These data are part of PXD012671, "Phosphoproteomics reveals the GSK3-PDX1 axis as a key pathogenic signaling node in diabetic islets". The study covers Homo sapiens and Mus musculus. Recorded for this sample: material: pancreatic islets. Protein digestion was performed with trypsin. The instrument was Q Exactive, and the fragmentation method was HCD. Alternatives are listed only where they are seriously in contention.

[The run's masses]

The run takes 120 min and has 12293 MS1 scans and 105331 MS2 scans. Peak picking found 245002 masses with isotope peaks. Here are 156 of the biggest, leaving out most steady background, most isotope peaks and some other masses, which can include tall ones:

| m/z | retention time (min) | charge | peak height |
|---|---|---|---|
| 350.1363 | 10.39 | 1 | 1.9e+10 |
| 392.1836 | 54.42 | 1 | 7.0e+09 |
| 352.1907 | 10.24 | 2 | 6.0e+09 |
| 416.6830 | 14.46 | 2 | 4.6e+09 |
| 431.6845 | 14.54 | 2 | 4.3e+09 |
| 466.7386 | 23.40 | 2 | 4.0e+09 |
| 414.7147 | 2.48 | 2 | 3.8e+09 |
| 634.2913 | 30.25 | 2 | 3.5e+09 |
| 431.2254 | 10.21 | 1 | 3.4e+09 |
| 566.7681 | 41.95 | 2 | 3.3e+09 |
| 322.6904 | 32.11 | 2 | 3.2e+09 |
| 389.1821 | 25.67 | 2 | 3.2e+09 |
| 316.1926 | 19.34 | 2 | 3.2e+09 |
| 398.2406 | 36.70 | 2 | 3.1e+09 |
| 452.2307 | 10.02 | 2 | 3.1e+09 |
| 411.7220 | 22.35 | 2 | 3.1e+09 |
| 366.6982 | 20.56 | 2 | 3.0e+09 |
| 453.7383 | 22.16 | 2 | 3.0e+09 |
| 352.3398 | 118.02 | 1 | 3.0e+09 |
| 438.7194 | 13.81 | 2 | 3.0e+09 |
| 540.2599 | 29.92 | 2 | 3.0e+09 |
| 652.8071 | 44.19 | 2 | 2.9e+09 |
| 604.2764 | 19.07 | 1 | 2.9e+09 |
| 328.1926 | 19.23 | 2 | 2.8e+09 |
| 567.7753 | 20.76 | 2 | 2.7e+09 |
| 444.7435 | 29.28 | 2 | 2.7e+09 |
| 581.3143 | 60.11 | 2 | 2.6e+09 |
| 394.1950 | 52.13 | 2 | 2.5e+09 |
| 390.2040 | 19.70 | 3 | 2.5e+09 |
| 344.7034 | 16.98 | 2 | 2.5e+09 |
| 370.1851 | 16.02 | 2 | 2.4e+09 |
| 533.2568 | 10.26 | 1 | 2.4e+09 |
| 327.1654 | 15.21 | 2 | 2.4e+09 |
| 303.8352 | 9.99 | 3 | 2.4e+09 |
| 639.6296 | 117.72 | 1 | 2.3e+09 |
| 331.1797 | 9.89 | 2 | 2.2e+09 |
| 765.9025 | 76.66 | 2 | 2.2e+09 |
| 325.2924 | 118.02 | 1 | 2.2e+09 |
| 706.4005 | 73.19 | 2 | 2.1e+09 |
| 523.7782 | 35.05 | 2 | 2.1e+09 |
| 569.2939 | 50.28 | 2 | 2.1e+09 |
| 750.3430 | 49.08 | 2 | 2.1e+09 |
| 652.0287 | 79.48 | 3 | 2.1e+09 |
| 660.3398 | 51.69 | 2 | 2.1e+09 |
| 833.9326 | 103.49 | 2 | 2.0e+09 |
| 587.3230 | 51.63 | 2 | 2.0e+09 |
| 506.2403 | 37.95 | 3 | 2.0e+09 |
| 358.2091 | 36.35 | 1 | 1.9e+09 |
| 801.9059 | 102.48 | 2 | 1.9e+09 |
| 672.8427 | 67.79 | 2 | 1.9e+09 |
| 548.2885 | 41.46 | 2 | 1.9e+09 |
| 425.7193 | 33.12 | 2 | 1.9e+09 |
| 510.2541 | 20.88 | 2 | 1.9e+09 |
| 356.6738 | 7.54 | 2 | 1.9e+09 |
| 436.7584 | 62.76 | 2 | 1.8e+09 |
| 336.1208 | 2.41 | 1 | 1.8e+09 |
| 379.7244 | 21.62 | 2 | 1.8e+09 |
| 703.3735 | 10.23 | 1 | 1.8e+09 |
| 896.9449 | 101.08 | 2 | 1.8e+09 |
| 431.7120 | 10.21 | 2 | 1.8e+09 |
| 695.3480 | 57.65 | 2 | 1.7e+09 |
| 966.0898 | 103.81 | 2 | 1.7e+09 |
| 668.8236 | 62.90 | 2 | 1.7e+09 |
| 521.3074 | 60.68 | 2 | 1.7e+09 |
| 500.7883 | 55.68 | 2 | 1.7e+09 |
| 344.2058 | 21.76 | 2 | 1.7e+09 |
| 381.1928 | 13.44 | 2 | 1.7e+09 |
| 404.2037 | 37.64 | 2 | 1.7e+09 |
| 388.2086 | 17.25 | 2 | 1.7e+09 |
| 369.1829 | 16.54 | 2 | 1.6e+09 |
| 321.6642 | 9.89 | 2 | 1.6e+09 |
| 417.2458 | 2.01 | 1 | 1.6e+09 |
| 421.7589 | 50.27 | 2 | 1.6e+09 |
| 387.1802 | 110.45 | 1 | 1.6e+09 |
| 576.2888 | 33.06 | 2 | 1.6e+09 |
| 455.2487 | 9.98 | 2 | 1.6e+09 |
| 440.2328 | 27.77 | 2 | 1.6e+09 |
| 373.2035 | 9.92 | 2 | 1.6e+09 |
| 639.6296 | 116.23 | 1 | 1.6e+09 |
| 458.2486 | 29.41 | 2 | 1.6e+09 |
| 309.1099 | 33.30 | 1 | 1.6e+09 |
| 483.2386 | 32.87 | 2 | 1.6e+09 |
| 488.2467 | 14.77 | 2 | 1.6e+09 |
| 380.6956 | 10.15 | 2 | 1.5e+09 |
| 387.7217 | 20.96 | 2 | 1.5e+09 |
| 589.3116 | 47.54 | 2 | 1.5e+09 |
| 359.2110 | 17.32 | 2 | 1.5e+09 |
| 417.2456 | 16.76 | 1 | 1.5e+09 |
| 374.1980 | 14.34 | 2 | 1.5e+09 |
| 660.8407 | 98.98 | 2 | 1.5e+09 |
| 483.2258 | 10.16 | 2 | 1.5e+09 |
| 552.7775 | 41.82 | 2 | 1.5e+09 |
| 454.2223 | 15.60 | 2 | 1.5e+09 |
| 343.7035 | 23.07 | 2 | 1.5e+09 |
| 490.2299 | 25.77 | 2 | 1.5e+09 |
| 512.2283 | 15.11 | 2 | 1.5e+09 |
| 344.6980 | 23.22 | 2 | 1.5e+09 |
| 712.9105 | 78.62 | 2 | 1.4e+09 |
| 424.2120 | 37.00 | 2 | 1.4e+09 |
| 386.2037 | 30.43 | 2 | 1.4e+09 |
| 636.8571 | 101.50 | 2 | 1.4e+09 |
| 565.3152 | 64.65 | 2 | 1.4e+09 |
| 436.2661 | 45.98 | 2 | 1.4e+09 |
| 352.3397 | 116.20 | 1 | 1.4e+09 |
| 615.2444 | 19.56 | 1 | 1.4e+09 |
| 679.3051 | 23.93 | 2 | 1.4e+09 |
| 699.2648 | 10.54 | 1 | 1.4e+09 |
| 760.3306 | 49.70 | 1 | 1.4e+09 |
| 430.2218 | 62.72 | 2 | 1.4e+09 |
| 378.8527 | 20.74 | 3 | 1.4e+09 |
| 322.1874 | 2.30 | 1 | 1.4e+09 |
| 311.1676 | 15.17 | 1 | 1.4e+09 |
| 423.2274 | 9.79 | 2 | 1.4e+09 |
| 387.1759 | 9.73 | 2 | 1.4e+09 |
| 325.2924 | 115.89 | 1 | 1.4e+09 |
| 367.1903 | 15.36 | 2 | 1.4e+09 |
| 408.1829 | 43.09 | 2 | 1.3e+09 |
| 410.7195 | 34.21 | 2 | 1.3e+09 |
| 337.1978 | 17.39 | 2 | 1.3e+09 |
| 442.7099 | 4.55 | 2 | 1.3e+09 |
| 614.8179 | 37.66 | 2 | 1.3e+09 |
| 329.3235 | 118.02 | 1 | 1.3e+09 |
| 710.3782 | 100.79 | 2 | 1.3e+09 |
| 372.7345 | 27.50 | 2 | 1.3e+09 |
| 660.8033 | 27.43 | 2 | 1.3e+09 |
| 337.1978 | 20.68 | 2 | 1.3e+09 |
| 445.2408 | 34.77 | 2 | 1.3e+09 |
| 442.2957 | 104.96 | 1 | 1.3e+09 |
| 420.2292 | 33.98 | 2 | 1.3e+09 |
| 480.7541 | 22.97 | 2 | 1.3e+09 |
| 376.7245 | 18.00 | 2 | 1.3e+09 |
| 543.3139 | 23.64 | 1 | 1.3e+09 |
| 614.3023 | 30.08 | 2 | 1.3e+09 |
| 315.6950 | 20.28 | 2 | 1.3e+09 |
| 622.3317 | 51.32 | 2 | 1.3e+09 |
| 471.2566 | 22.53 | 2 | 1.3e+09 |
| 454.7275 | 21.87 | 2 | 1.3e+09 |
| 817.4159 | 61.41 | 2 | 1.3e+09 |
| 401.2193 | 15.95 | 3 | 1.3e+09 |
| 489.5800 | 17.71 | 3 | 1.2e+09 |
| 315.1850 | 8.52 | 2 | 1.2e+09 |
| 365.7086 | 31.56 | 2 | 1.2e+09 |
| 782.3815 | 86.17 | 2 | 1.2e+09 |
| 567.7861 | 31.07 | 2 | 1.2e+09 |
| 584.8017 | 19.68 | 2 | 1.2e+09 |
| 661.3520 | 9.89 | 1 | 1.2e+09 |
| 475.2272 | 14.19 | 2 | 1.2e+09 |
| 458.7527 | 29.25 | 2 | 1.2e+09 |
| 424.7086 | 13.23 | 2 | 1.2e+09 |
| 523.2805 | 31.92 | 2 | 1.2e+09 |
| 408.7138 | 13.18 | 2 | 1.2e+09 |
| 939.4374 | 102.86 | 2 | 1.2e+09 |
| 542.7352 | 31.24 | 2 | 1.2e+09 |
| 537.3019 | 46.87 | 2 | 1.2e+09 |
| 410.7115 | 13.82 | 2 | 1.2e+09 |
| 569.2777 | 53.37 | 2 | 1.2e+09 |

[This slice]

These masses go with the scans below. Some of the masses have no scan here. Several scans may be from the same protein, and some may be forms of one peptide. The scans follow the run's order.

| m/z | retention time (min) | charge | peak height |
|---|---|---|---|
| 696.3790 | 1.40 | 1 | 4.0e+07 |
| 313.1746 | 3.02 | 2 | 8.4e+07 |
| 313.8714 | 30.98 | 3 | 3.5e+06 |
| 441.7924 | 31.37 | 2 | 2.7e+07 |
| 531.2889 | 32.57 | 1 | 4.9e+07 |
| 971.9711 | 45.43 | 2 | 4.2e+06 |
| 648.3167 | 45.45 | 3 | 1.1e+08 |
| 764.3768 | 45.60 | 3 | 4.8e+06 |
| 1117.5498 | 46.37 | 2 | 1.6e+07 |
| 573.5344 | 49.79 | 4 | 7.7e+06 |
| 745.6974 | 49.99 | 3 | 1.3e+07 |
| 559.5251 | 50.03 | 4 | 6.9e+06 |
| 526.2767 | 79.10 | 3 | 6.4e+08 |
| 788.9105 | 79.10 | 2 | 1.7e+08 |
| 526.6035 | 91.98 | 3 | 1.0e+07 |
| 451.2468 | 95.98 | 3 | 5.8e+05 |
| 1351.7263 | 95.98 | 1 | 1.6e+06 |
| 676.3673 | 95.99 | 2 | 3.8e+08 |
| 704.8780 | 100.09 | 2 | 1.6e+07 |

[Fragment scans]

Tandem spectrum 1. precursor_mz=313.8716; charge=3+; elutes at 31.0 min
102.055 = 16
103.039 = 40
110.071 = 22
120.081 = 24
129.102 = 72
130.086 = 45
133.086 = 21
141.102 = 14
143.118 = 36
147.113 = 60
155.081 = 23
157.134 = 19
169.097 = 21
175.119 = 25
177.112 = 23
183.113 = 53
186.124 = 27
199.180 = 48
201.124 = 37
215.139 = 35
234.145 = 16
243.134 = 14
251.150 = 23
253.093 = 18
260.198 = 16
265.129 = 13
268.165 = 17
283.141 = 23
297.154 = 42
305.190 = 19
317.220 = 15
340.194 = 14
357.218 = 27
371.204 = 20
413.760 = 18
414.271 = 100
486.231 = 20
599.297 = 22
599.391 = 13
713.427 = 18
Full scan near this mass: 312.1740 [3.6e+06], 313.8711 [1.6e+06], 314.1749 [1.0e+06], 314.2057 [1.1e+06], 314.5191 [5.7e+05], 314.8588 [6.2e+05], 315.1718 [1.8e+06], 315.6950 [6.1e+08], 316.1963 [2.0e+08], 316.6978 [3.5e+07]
Assignment: LLNK(cam)PGLK, tentative or ILNK(cam)PGLK, tentative
The I/L forms fit the peaks equally well.
Protein: Aldo-keto reductase family 1 member B10 (AKR1B10, O60218) (or a close relative)
Fragment ions (best match):
y(1)-H2O	129.102
y(1)-NH3	130.086
y(1)	147.113
a(2)	199.180
y(2)	260.198
internal PGL	268.165
y(3)	317.220
y(6)++	357.218
y(7)++	413.760
y(4)	414.271
y(5)	599.391
y(6)	713.427

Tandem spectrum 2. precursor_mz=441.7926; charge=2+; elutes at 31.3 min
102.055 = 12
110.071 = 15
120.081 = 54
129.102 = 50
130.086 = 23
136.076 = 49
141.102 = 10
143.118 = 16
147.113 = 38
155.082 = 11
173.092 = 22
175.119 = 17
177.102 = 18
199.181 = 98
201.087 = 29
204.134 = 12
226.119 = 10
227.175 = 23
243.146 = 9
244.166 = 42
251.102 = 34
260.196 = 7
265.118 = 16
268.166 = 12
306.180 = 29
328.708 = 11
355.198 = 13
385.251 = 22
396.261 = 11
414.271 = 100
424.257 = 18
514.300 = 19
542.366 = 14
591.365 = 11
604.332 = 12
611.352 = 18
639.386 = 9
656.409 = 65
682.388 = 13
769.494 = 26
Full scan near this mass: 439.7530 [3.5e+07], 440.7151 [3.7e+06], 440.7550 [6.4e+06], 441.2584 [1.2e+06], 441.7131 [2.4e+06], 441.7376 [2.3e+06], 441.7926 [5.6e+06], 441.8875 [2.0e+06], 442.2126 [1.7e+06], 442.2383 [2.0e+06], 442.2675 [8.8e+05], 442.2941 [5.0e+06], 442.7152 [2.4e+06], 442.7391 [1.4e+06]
Assignment: LLNKPGLK, tentative or ILNKPGLK, tentative
The I/L forms fit the peaks equally well.
Protein: Aldo-keto reductase family 1 member B10 (AKR1B10, O60218) (or a close relative)
Fragment ions (best match):
y(1)-H2O	129.102
y(1)-NH3	130.086
y(1)	147.113
internal PG	155.082
a(2)	199.181
b(2)	227.175
internal NK	243.146
y(2)	260.196
internal PGL	268.166
y(6)++	328.708
y(7)++	385.251
y(4)-H2O	396.261
y(4)	414.271
y(5)	542.366
y(6)-NH3	639.386
y(6)	656.409
y(7)	769.494

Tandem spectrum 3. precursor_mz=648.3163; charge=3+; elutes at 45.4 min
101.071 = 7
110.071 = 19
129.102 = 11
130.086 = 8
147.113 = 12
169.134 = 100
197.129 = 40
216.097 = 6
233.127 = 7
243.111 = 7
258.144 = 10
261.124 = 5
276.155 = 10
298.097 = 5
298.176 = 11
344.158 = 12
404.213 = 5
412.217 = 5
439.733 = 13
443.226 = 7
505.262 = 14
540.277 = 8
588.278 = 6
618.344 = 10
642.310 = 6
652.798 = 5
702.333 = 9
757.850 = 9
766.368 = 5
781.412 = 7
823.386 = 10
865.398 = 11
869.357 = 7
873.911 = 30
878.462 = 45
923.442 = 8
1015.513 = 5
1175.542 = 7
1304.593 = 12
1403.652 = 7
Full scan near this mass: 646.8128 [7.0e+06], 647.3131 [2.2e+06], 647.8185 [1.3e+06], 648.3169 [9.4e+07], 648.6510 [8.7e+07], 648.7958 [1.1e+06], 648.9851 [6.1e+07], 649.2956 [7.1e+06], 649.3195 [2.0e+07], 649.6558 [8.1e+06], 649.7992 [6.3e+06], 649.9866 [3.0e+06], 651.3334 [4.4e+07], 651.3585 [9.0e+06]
Assignment: PVTNQVEC(cam)HPYLTQEK, confident
Protein: Aldo-keto reductase family 1 member B10 (AKR1B10, O60218) (or a close relative)
Fragment ions:
immonium Q	101.071
immonium H	110.071
y(1)-H2O	129.102
y(1)-NH3	130.086
y(1)	147.113
a(2)	169.134
b(2)	197.129
internal TN	216.097
internal PY-CO	233.127
internal NQ	243.111
y(2)-H2O	258.144
internal PY	261.124
y(2)	276.155
internal C(cam)H	298.097
b(3)	298.176
internal TNQ	344.158
y(3)	404.213
b(4)	412.217
y(7)++	439.733
internal VTNQ	443.226
y(4)	505.262
b(5)	540.277
y(9)++	588.278
y(5)	618.344
prec-H2O+++	642.310
y(10)++	652.798
y(11)++	702.333
y(12)-NH3++	757.850
y(12)++	766.368
y(6)	781.412
y(13)++	823.386
y(14)-NH3++	865.398
y(14)++	873.911
y(7)	878.462
y(15)++	923.442
y(8)	1015.513
y(9)	1175.542
y(10)	1304.593
y(11)	1403.652

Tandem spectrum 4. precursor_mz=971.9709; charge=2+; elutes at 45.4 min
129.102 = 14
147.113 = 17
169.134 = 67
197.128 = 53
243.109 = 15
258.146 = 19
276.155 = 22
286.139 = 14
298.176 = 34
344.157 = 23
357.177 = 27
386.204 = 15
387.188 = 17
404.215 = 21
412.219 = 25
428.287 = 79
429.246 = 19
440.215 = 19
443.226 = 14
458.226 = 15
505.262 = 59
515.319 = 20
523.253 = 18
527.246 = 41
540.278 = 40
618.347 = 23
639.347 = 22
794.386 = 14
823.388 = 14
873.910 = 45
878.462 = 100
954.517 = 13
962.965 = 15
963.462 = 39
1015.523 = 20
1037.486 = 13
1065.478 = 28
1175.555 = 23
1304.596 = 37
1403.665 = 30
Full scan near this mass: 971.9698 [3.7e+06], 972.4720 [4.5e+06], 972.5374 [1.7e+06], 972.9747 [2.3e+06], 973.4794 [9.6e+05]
Same neutral mass as scan 3, in a different charge state and at about the same time. The peaks in common include scan 3's y(5), y(7), y(8), y(9), y(10), y(11), y(13)++ and y(14)++.
Assignment: PVTNQVEC(cam)HPYLTQEK, confident
Protein: Aldo-keto reductase family 1 member B10 (AKR1B10, O60218) (or a close relative)
Fragment ions:
y(1)-H2O	129.102
y(1)	147.113
a(2)	169.134
b(2)	197.128
internal NQ	243.109
y(2)-H2O	258.146
y(2)	276.155
b(3)	298.176
internal TNQ	344.157
internal QVE	357.177
y(3)-H2O	386.204
y(3)-NH3	387.188
y(3)	404.215
b(4)	412.219
internal VTNQ	443.226
y(4)	505.262
b(5)-NH3	523.253
b(5)	540.278
y(5)	618.347
b(6)	639.347
y(13)++	823.388
y(14)++	873.910
y(7)	878.462
prec-H2O++	962.965
prec-NH3++	963.462
y(8)	1015.523
a(9)	1037.486
b(9)	1065.478
y(9)	1175.555
y(10)	1304.596
y(11)	1403.665

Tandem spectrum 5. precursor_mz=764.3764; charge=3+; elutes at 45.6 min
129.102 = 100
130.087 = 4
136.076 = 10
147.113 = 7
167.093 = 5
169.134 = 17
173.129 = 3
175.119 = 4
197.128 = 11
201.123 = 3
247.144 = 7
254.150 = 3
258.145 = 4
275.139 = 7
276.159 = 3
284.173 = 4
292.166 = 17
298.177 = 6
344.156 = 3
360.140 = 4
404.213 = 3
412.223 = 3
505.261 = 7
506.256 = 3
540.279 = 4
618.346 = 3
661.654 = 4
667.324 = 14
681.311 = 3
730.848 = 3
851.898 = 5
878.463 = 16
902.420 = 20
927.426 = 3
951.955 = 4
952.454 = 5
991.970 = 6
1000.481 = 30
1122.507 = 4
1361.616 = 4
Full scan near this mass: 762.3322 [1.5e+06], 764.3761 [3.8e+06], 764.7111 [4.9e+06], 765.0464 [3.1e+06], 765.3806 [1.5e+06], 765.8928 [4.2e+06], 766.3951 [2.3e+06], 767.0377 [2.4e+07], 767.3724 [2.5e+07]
Compared with scan 4, this peptide measures about 348.18 Da heavier. Shared peaks include scan 4's y(1), y(2), y(3), y(4), y(5) and y(7).
Assignment: YKPVTNQVEC(cam)H(cam)PYLTQEK, leaning or YKPVTNQVE(cam)C(cam)HPYLTQEK, doubtful
The peaks do not settle the modification site.
Protein: Aldo-keto reductase family 1 member B10 (AKR1B10, O60218) (or a close relative), if the peptide is right
Fragment ions (best match):
y(1)-H2O	129.102
y(1)-NH3	130.087
immonium Y	136.076
y(1)	147.113
internal PV-CO	169.134
internal VT-CO	173.129
internal PV	197.128
internal VT	201.123
y(2)-H2O	258.145
b(2)-NH3	275.139
y(2)	276.159
b(2)	292.166
internal PVT	298.177
internal TNQ	344.156
y(3)	404.213
y(4)	505.261
internal PVTNQ	540.279
y(5)	618.346
y(16)+++	667.324
y(10)++	681.311
y(11)++	730.848
y(13)++	851.898
y(7)	878.463
y(14)++	902.420
y(15)++	951.955
y(15)++ isotope	952.454
y(16)-NH3++	991.970
y(16)++	1000.481
y(10)	1361.616

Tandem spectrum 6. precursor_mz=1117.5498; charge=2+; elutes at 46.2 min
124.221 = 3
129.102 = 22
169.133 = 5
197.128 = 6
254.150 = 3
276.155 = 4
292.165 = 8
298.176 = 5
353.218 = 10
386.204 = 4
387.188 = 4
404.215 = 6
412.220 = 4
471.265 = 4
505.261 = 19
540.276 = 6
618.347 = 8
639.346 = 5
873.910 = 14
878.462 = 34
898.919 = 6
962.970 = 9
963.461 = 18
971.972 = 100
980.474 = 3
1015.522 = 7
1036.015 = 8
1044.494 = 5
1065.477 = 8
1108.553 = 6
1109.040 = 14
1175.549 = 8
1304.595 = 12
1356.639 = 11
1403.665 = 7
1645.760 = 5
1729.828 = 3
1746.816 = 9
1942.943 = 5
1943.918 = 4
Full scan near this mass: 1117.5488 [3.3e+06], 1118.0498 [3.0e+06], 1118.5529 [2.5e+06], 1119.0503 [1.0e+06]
Compared with scan 4, this peptide measures about 291.16 Da heavier. The peaks in common include scan 4's y(4), y(5), y(7), y(8), y(9), y(10), y(11) and y(14)++. Moved by the same mass: scan 4's b(9) to 1356.639 (b(11) here).
Assignment: YKPVTNQVEC(cam)HPYLTQEK, confident
Protein: Aldo-keto reductase family 1 member B10 (AKR1B10, O60218) (or a close relative)
Fragment ions:
y(1)-H2O	129.102
internal PV-CO	169.133
internal PV	197.128
y(2)	276.155
b(2)	292.165
internal PVT	298.176
y(3)-H2O	386.204
y(3)-NH3	387.188
y(3)	404.215
internal PVTN	412.220
b(4)-NH3	471.265
y(4)	505.261
internal PVTNQ	540.276
y(5)	618.347
internal PVTNQV	639.346
y(14)++	873.910
y(7)	878.462
y(16)-H2O++	962.970
y(16)-NH3++	963.461
y(16)++	971.972
y(8)	1015.522
y(17)++	1036.015
b(17)++	1044.494
prec-H2O++	1108.553
prec-NH3++	1109.040
y(9)	1175.549
y(10)	1304.595
b(11)	1356.639
y(11)	1403.665
y(13)	1645.760
b(14)	1729.828
y(14)	1746.816
y(16)	1942.943

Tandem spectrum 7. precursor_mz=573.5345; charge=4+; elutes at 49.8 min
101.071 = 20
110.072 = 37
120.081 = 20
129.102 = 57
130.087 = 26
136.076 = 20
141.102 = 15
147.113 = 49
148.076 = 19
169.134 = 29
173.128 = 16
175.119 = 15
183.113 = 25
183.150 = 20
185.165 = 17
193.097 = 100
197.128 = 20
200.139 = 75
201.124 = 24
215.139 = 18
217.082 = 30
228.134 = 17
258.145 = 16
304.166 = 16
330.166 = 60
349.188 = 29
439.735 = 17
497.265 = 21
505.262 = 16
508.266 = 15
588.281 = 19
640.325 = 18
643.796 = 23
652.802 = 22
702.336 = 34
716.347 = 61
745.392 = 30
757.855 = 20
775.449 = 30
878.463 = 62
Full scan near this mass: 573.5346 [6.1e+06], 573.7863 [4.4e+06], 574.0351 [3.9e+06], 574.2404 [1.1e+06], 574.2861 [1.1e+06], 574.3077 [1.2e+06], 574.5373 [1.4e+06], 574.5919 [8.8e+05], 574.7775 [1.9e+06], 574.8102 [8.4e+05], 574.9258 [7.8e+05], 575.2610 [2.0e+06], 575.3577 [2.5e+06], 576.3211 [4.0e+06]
Assignment: (cam)-YKPVTNQVEC(cam)HPYLTQEK, doubtful
Protein: Aldo-keto reductase family 1 member B10 (AKR1B10, O60218) (or a close relative), if the peptide is right
Fragment ions:
immonium Q	101.071
immonium H	110.072
y(1)-H2O	129.102
y(1)-NH3	130.087
immonium Y	136.076
y(1)	147.113
internal PV-CO	169.134
internal VT-CO	173.128
internal VT-H2O	183.113
a(1)	193.097
internal PV	197.128
internal QV-CO	200.139
internal VT	201.124
internal LT	215.139
internal QV	228.134
y(2)-H2O	258.145
b(2)	349.188
y(7)++	439.735
y(4)	505.262
y(8)++	508.266
y(9)++	588.281
y(10)-H2O++	643.796
y(10)++	652.802
y(11)++	702.336
y(12)-NH3++	757.855
y(7)	878.463

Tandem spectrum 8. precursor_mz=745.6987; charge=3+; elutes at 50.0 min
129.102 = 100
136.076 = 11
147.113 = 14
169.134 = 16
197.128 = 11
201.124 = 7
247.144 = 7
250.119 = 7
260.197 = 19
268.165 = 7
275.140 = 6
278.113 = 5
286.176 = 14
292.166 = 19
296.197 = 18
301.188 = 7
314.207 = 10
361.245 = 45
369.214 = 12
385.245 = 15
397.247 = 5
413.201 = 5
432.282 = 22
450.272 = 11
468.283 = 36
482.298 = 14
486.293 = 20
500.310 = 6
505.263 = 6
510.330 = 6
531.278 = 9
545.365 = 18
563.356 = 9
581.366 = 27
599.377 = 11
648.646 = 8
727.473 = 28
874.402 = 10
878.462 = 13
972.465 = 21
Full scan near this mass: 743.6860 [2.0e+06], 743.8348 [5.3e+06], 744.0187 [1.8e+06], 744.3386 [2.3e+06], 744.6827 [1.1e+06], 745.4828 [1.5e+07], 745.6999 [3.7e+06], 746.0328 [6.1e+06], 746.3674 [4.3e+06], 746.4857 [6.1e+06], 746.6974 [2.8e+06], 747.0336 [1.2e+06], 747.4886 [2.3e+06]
Compared with scan 6, this peptide measures about 0.99 Da heavier. The peaks in common include that scan's b(2), y(4) and y(7). Moved by the same mass, divided by the ion's charge: scan 6's y(14)++ to 874.402, y(16)++ to 972.465.
Assignment: YKPVTN(deam)QVEC(cam)HPYLTQEK, leaning or YKPVTNQ(deam)VEC(cam)HPYLTQEK, doubtful
The peaks do not settle the modification site.
Protein: Aldo-keto reductase family 1 member B10 (AKR1B10, O60218) (or a close relative)
Fragment ions (best match):
y(1)-H2O	129.102
immonium Y	136.076
y(1)	147.113
b(2)-NH3	275.140
b(2)	292.166
y(4)	505.263
y(16)+++	648.646
y(14)++	874.402
y(7)	878.462
y(16)++	972.465

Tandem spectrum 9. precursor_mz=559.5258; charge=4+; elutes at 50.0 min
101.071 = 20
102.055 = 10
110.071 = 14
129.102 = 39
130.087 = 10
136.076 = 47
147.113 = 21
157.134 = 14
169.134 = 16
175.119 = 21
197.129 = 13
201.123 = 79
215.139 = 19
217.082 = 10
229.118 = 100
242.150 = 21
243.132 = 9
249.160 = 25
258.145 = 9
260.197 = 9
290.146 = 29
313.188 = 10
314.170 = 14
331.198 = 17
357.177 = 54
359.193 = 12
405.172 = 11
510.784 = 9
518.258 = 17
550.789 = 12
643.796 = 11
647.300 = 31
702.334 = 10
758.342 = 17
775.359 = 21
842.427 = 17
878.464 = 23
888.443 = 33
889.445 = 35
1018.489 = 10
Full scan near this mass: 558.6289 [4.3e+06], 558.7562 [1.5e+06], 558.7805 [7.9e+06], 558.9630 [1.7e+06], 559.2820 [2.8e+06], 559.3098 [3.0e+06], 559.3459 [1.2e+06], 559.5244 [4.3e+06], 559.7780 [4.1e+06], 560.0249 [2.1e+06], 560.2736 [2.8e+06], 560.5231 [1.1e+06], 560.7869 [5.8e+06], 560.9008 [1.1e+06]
Assignment: YKPVTN(deam)QVEC(cam)HPYLTQEK, tentative or YKPVTNQ(deam)VEC(cam)HPYLTQEK, doubtful
The peaks do not settle the modification site.
Protein: Aldo-keto reductase family 1 member B10 (AKR1B10, O60218) (or a close relative), if the peptide is right
Fragment ions (best match):
immonium Q	101.071
immonium E	102.055
immonium H	110.071
y(1)-H2O	129.102
y(1)-NH3	130.087
immonium Y	136.076
y(1)	147.113
y(2)-H2O	258.145
y(10)-H2O++	643.796
y(11)++	702.334
y(7)	878.464

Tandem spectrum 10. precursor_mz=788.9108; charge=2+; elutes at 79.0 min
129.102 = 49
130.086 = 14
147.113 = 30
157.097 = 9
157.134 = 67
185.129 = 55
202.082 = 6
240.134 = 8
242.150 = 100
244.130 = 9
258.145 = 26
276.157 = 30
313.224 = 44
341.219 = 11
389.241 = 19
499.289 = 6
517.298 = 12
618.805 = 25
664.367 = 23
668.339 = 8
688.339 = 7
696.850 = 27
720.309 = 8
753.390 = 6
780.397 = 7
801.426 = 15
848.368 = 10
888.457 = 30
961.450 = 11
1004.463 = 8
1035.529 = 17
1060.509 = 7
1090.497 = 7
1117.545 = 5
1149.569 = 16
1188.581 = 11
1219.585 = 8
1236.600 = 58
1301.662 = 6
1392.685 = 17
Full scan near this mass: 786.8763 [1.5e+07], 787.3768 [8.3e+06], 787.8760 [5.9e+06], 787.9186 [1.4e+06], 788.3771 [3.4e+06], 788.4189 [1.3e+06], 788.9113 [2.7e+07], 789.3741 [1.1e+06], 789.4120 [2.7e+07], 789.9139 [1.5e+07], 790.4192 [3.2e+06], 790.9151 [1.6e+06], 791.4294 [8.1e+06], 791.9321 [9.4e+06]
Assignment: ALGVSNFSHFQIEK, confident
Protein: Aldo-keto reductase family 1 member B10 (AKR1B10, O60218)
Fragment ions:
y(1)-H2O	129.102
y(1)-NH3	130.086
y(1)	147.113
internal GV	157.097
a(2)	157.134
b(2)	185.129
internal SN	202.082
b(3)	242.150
internal GVS	244.130
y(2)-H2O	258.145
y(2)	276.157
a(4)	313.224
b(4)	341.219
y(3)	389.241
y(4)-H2O	499.289
y(4)	517.298
y(10)++	618.805
y(5)	664.367
y(11)++	668.339
y(12)-NH3++	688.339
y(12)++	696.850
y(13)++	753.390
prec-NH3++	780.397
y(6)	801.426
y(7)	888.457
y(8)	1035.529
y(9)	1149.569
b(11)	1188.581
y(10)-NH3	1219.585
y(10)	1236.600
b(12)	1301.662
y(12)	1392.685

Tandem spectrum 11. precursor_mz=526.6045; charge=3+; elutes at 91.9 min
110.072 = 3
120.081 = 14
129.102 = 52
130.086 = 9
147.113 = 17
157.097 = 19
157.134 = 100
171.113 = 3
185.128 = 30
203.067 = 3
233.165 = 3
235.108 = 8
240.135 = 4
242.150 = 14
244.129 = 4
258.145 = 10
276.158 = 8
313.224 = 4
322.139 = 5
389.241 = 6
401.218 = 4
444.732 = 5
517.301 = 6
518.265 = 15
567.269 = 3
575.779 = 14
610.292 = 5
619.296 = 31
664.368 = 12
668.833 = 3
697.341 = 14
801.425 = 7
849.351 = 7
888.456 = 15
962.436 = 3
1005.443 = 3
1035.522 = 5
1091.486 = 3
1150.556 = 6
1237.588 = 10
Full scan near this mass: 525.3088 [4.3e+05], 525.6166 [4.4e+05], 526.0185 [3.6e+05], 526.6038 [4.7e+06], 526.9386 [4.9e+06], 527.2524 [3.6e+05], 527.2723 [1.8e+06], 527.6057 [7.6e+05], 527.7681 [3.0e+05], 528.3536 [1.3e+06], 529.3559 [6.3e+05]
Relative to scan 10, this peptide measures about 0.98 Da heavier. Recurring here: scan 10's y(1), y(2), y(3), y(4), y(5), y(6), y(7) and y(8). Shifted by that mass, divided by the ion's charge: scan 10's y(9) to 1150.556, y(10) to 1237.588, y(10)++ to 619.296, y(11)++ to 668.833, y(12)++ to 697.341.
Assignment: ALGVSN(deam)FSHFQIEK, confident
Protein: Aldo-keto reductase family 1 member B10 (AKR1B10, O60218)
Fragment ions:
immonium H	110.072
immonium F	120.081
y(1)-H2O	129.102
y(1)-NH3	130.086
y(1)	147.113
internal GV	157.097
a(2)	157.134
internal LG	171.113
b(2)	185.128
internal SN(deam)	203.067
internal FS	235.108
b(3)	242.150
internal GVS	244.129
y(2)-H2O	258.145
y(2)	276.158
y(3)	389.241
y(6)++	401.218
y(7)++	444.732
y(4)	517.301
y(8)++	518.265
y(9)-NH3++	567.269
y(9)++	575.779
y(10)-H2O++	610.292
y(10)++	619.296
y(5)	664.368
y(11)++	668.833
y(12)++	697.341
y(6)	801.425
y(7)	888.456
y(8)	1035.522
y(9)	1150.556
y(10)	1237.588

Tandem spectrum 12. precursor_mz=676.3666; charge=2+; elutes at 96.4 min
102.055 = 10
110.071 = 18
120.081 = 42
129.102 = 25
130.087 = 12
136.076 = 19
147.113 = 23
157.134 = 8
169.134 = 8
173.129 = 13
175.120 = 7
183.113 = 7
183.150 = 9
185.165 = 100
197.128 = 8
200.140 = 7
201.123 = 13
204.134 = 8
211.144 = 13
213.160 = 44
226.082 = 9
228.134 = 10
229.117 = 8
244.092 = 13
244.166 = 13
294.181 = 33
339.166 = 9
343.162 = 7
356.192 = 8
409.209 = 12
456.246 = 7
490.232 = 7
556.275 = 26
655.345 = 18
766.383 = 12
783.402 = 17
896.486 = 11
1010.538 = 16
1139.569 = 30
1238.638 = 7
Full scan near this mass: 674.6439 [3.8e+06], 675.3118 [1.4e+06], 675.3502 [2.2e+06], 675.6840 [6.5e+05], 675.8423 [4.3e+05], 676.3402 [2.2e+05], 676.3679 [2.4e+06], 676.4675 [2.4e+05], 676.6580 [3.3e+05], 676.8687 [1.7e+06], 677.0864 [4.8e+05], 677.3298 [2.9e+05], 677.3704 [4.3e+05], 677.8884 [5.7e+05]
Assignment: IVENIQVFDFK, confident
Protein: Aldo-keto reductase family 1 member B10 (AKR1B10, O60218) (or a close relative)
Fragment ions:
immonium E	102.055
immonium F	120.081
y(1)-H2O	129.102
y(1)-NH3	130.087
y(1)	147.113
a(2)	185.165
internal NI-CO	200.140
internal VE-CO	201.123
b(2)	213.160
internal EN-H2O	226.082
internal NI	228.134
internal VE	229.117
internal EN	244.092
y(2)	294.181
internal VEN	343.162
internal NIQ	356.192
y(3)	409.209
b(4)	456.246
internal QVFD	490.232
y(4)	556.275
y(5)	655.345
y(6)-NH3	766.383
y(6)	783.402
y(7)	896.486
y(8)	1010.538
y(9)	1139.569
y(10)	1238.638

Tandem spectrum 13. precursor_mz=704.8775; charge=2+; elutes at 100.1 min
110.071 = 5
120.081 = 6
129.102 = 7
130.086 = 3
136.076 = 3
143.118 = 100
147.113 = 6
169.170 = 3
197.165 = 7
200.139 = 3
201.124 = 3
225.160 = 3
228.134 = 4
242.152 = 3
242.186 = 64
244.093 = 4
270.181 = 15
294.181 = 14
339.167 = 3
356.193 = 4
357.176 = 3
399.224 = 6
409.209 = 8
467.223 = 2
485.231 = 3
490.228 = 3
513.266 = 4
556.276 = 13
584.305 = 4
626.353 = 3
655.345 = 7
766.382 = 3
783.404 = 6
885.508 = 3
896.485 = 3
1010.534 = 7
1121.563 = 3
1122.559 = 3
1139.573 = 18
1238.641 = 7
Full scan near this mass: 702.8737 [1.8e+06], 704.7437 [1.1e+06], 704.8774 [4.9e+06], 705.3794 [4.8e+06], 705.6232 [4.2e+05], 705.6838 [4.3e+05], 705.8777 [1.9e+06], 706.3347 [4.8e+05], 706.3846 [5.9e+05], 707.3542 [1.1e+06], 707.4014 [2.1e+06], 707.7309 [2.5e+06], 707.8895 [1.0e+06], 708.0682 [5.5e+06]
Compared with scan 12, this peptide measures about 57.02 Da heavier. The peaks in common include scan 12's y(3), y(4), y(5), y(6), y(7), y(8), y(9) and y(10). Shifted by that mass: that scan's b(2) to 270.181, b(4) to 513.266.
Assignment: (cam)-IVENIQVFDFK, leaning
Protein: Aldo-keto reductase family 1 member B10 (AKR1B10, O60218) (or a close relative), if the peptide is right
Fragment ions:
immonium F	120.081
y(1)-H2O	129.102
y(1)-NH3	130.086
a(1)	143.118
y(1)	147.113
internal NI-CO	200.139
internal NI	228.134
internal IQ	242.152
a(2)	242.186
internal EN	244.093
b(2)	270.181
y(2)	294.181
internal ENI-H2O	339.167
internal NIQ	356.193
internal ENI	357.176
b(3)	399.224
y(3)	409.209
internal QVFD	490.228
b(4)	513.266
y(4)	556.276
b(5)	626.353
y(5)	655.345
y(6)-NH3	766.382
y(6)	783.404
y(7)	896.485
y(8)	1010.534
y(9)-H2O	1121.563
y(9)-H2O isotope	1122.559
y(9)	1139.573
y(10)	1238.641

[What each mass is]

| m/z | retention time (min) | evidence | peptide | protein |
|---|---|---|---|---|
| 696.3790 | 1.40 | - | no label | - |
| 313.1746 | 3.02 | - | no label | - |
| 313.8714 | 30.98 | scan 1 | LLNK(cam)PGLK (I or L uncertain) | AKR1B10 (or a close relative) |
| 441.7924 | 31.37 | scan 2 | LLNKPGLK (I or L uncertain) | AKR1B10 (or a close relative) |
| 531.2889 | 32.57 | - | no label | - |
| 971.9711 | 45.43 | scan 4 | PVTNQVEC(cam)HPYLTQEK | AKR1B10 (or a close relative) |
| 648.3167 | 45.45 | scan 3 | PVTNQVEC(cam)HPYLTQEK | AKR1B10 (or a close relative) |
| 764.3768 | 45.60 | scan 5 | YKPVTNQVEC(cam)H(cam)PYLTQEK (uncertain) | AKR1B10 (or a close relative), if the peptide is right |
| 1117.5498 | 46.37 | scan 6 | YKPVTNQVEC(cam)HPYLTQEK | AKR1B10 (or a close relative) |
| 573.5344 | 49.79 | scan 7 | (cam)-YKPVTNQVEC(cam)HPYLTQEK (only a guess) | AKR1B10 (or a close relative), if the peptide is right |
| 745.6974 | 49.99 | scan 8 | YKPVTN(deam)QVEC(cam)HPYLTQEK (site uncertain) | AKR1B10 (or a close relative) |
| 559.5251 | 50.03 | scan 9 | YKPVTN(deam)QVEC(cam)HPYLTQEK (only a guess) | AKR1B10 (or a close relative), if the peptide is right |
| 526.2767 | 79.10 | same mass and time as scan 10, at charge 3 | ALGVSNFSHFQIEK | AKR1B10 |
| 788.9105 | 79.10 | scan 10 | ALGVSNFSHFQIEK | AKR1B10 |
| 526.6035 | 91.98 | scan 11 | ALGVSN(deam)FSHFQIEK | AKR1B10 |
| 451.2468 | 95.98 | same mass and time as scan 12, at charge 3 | IVENIQVFDFK | AKR1B10 (or a close relative) |
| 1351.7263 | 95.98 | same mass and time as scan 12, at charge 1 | IVENIQVFDFK | AKR1B10 (or a close relative) |
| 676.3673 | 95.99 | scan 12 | IVENIQVFDFK | AKR1B10 (or a close relative) |
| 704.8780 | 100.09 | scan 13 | (cam)-IVENIQVFDFK (uncertain) | AKR1B10 (or a close relative), if the peptide is right |

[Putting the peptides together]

- Scans 1, 2, 3, 4, 6, 8, 10, 11 and 12: 5 peptides of Aldo-keto reductase family 1 member B10 (AKR1B10, O60218). These scans cover residues 156-195 and 270-280 of its 316 residues. 4 of the peptides could also come from a close relative. Scans 5, 7, 9 and 13 may belong here too.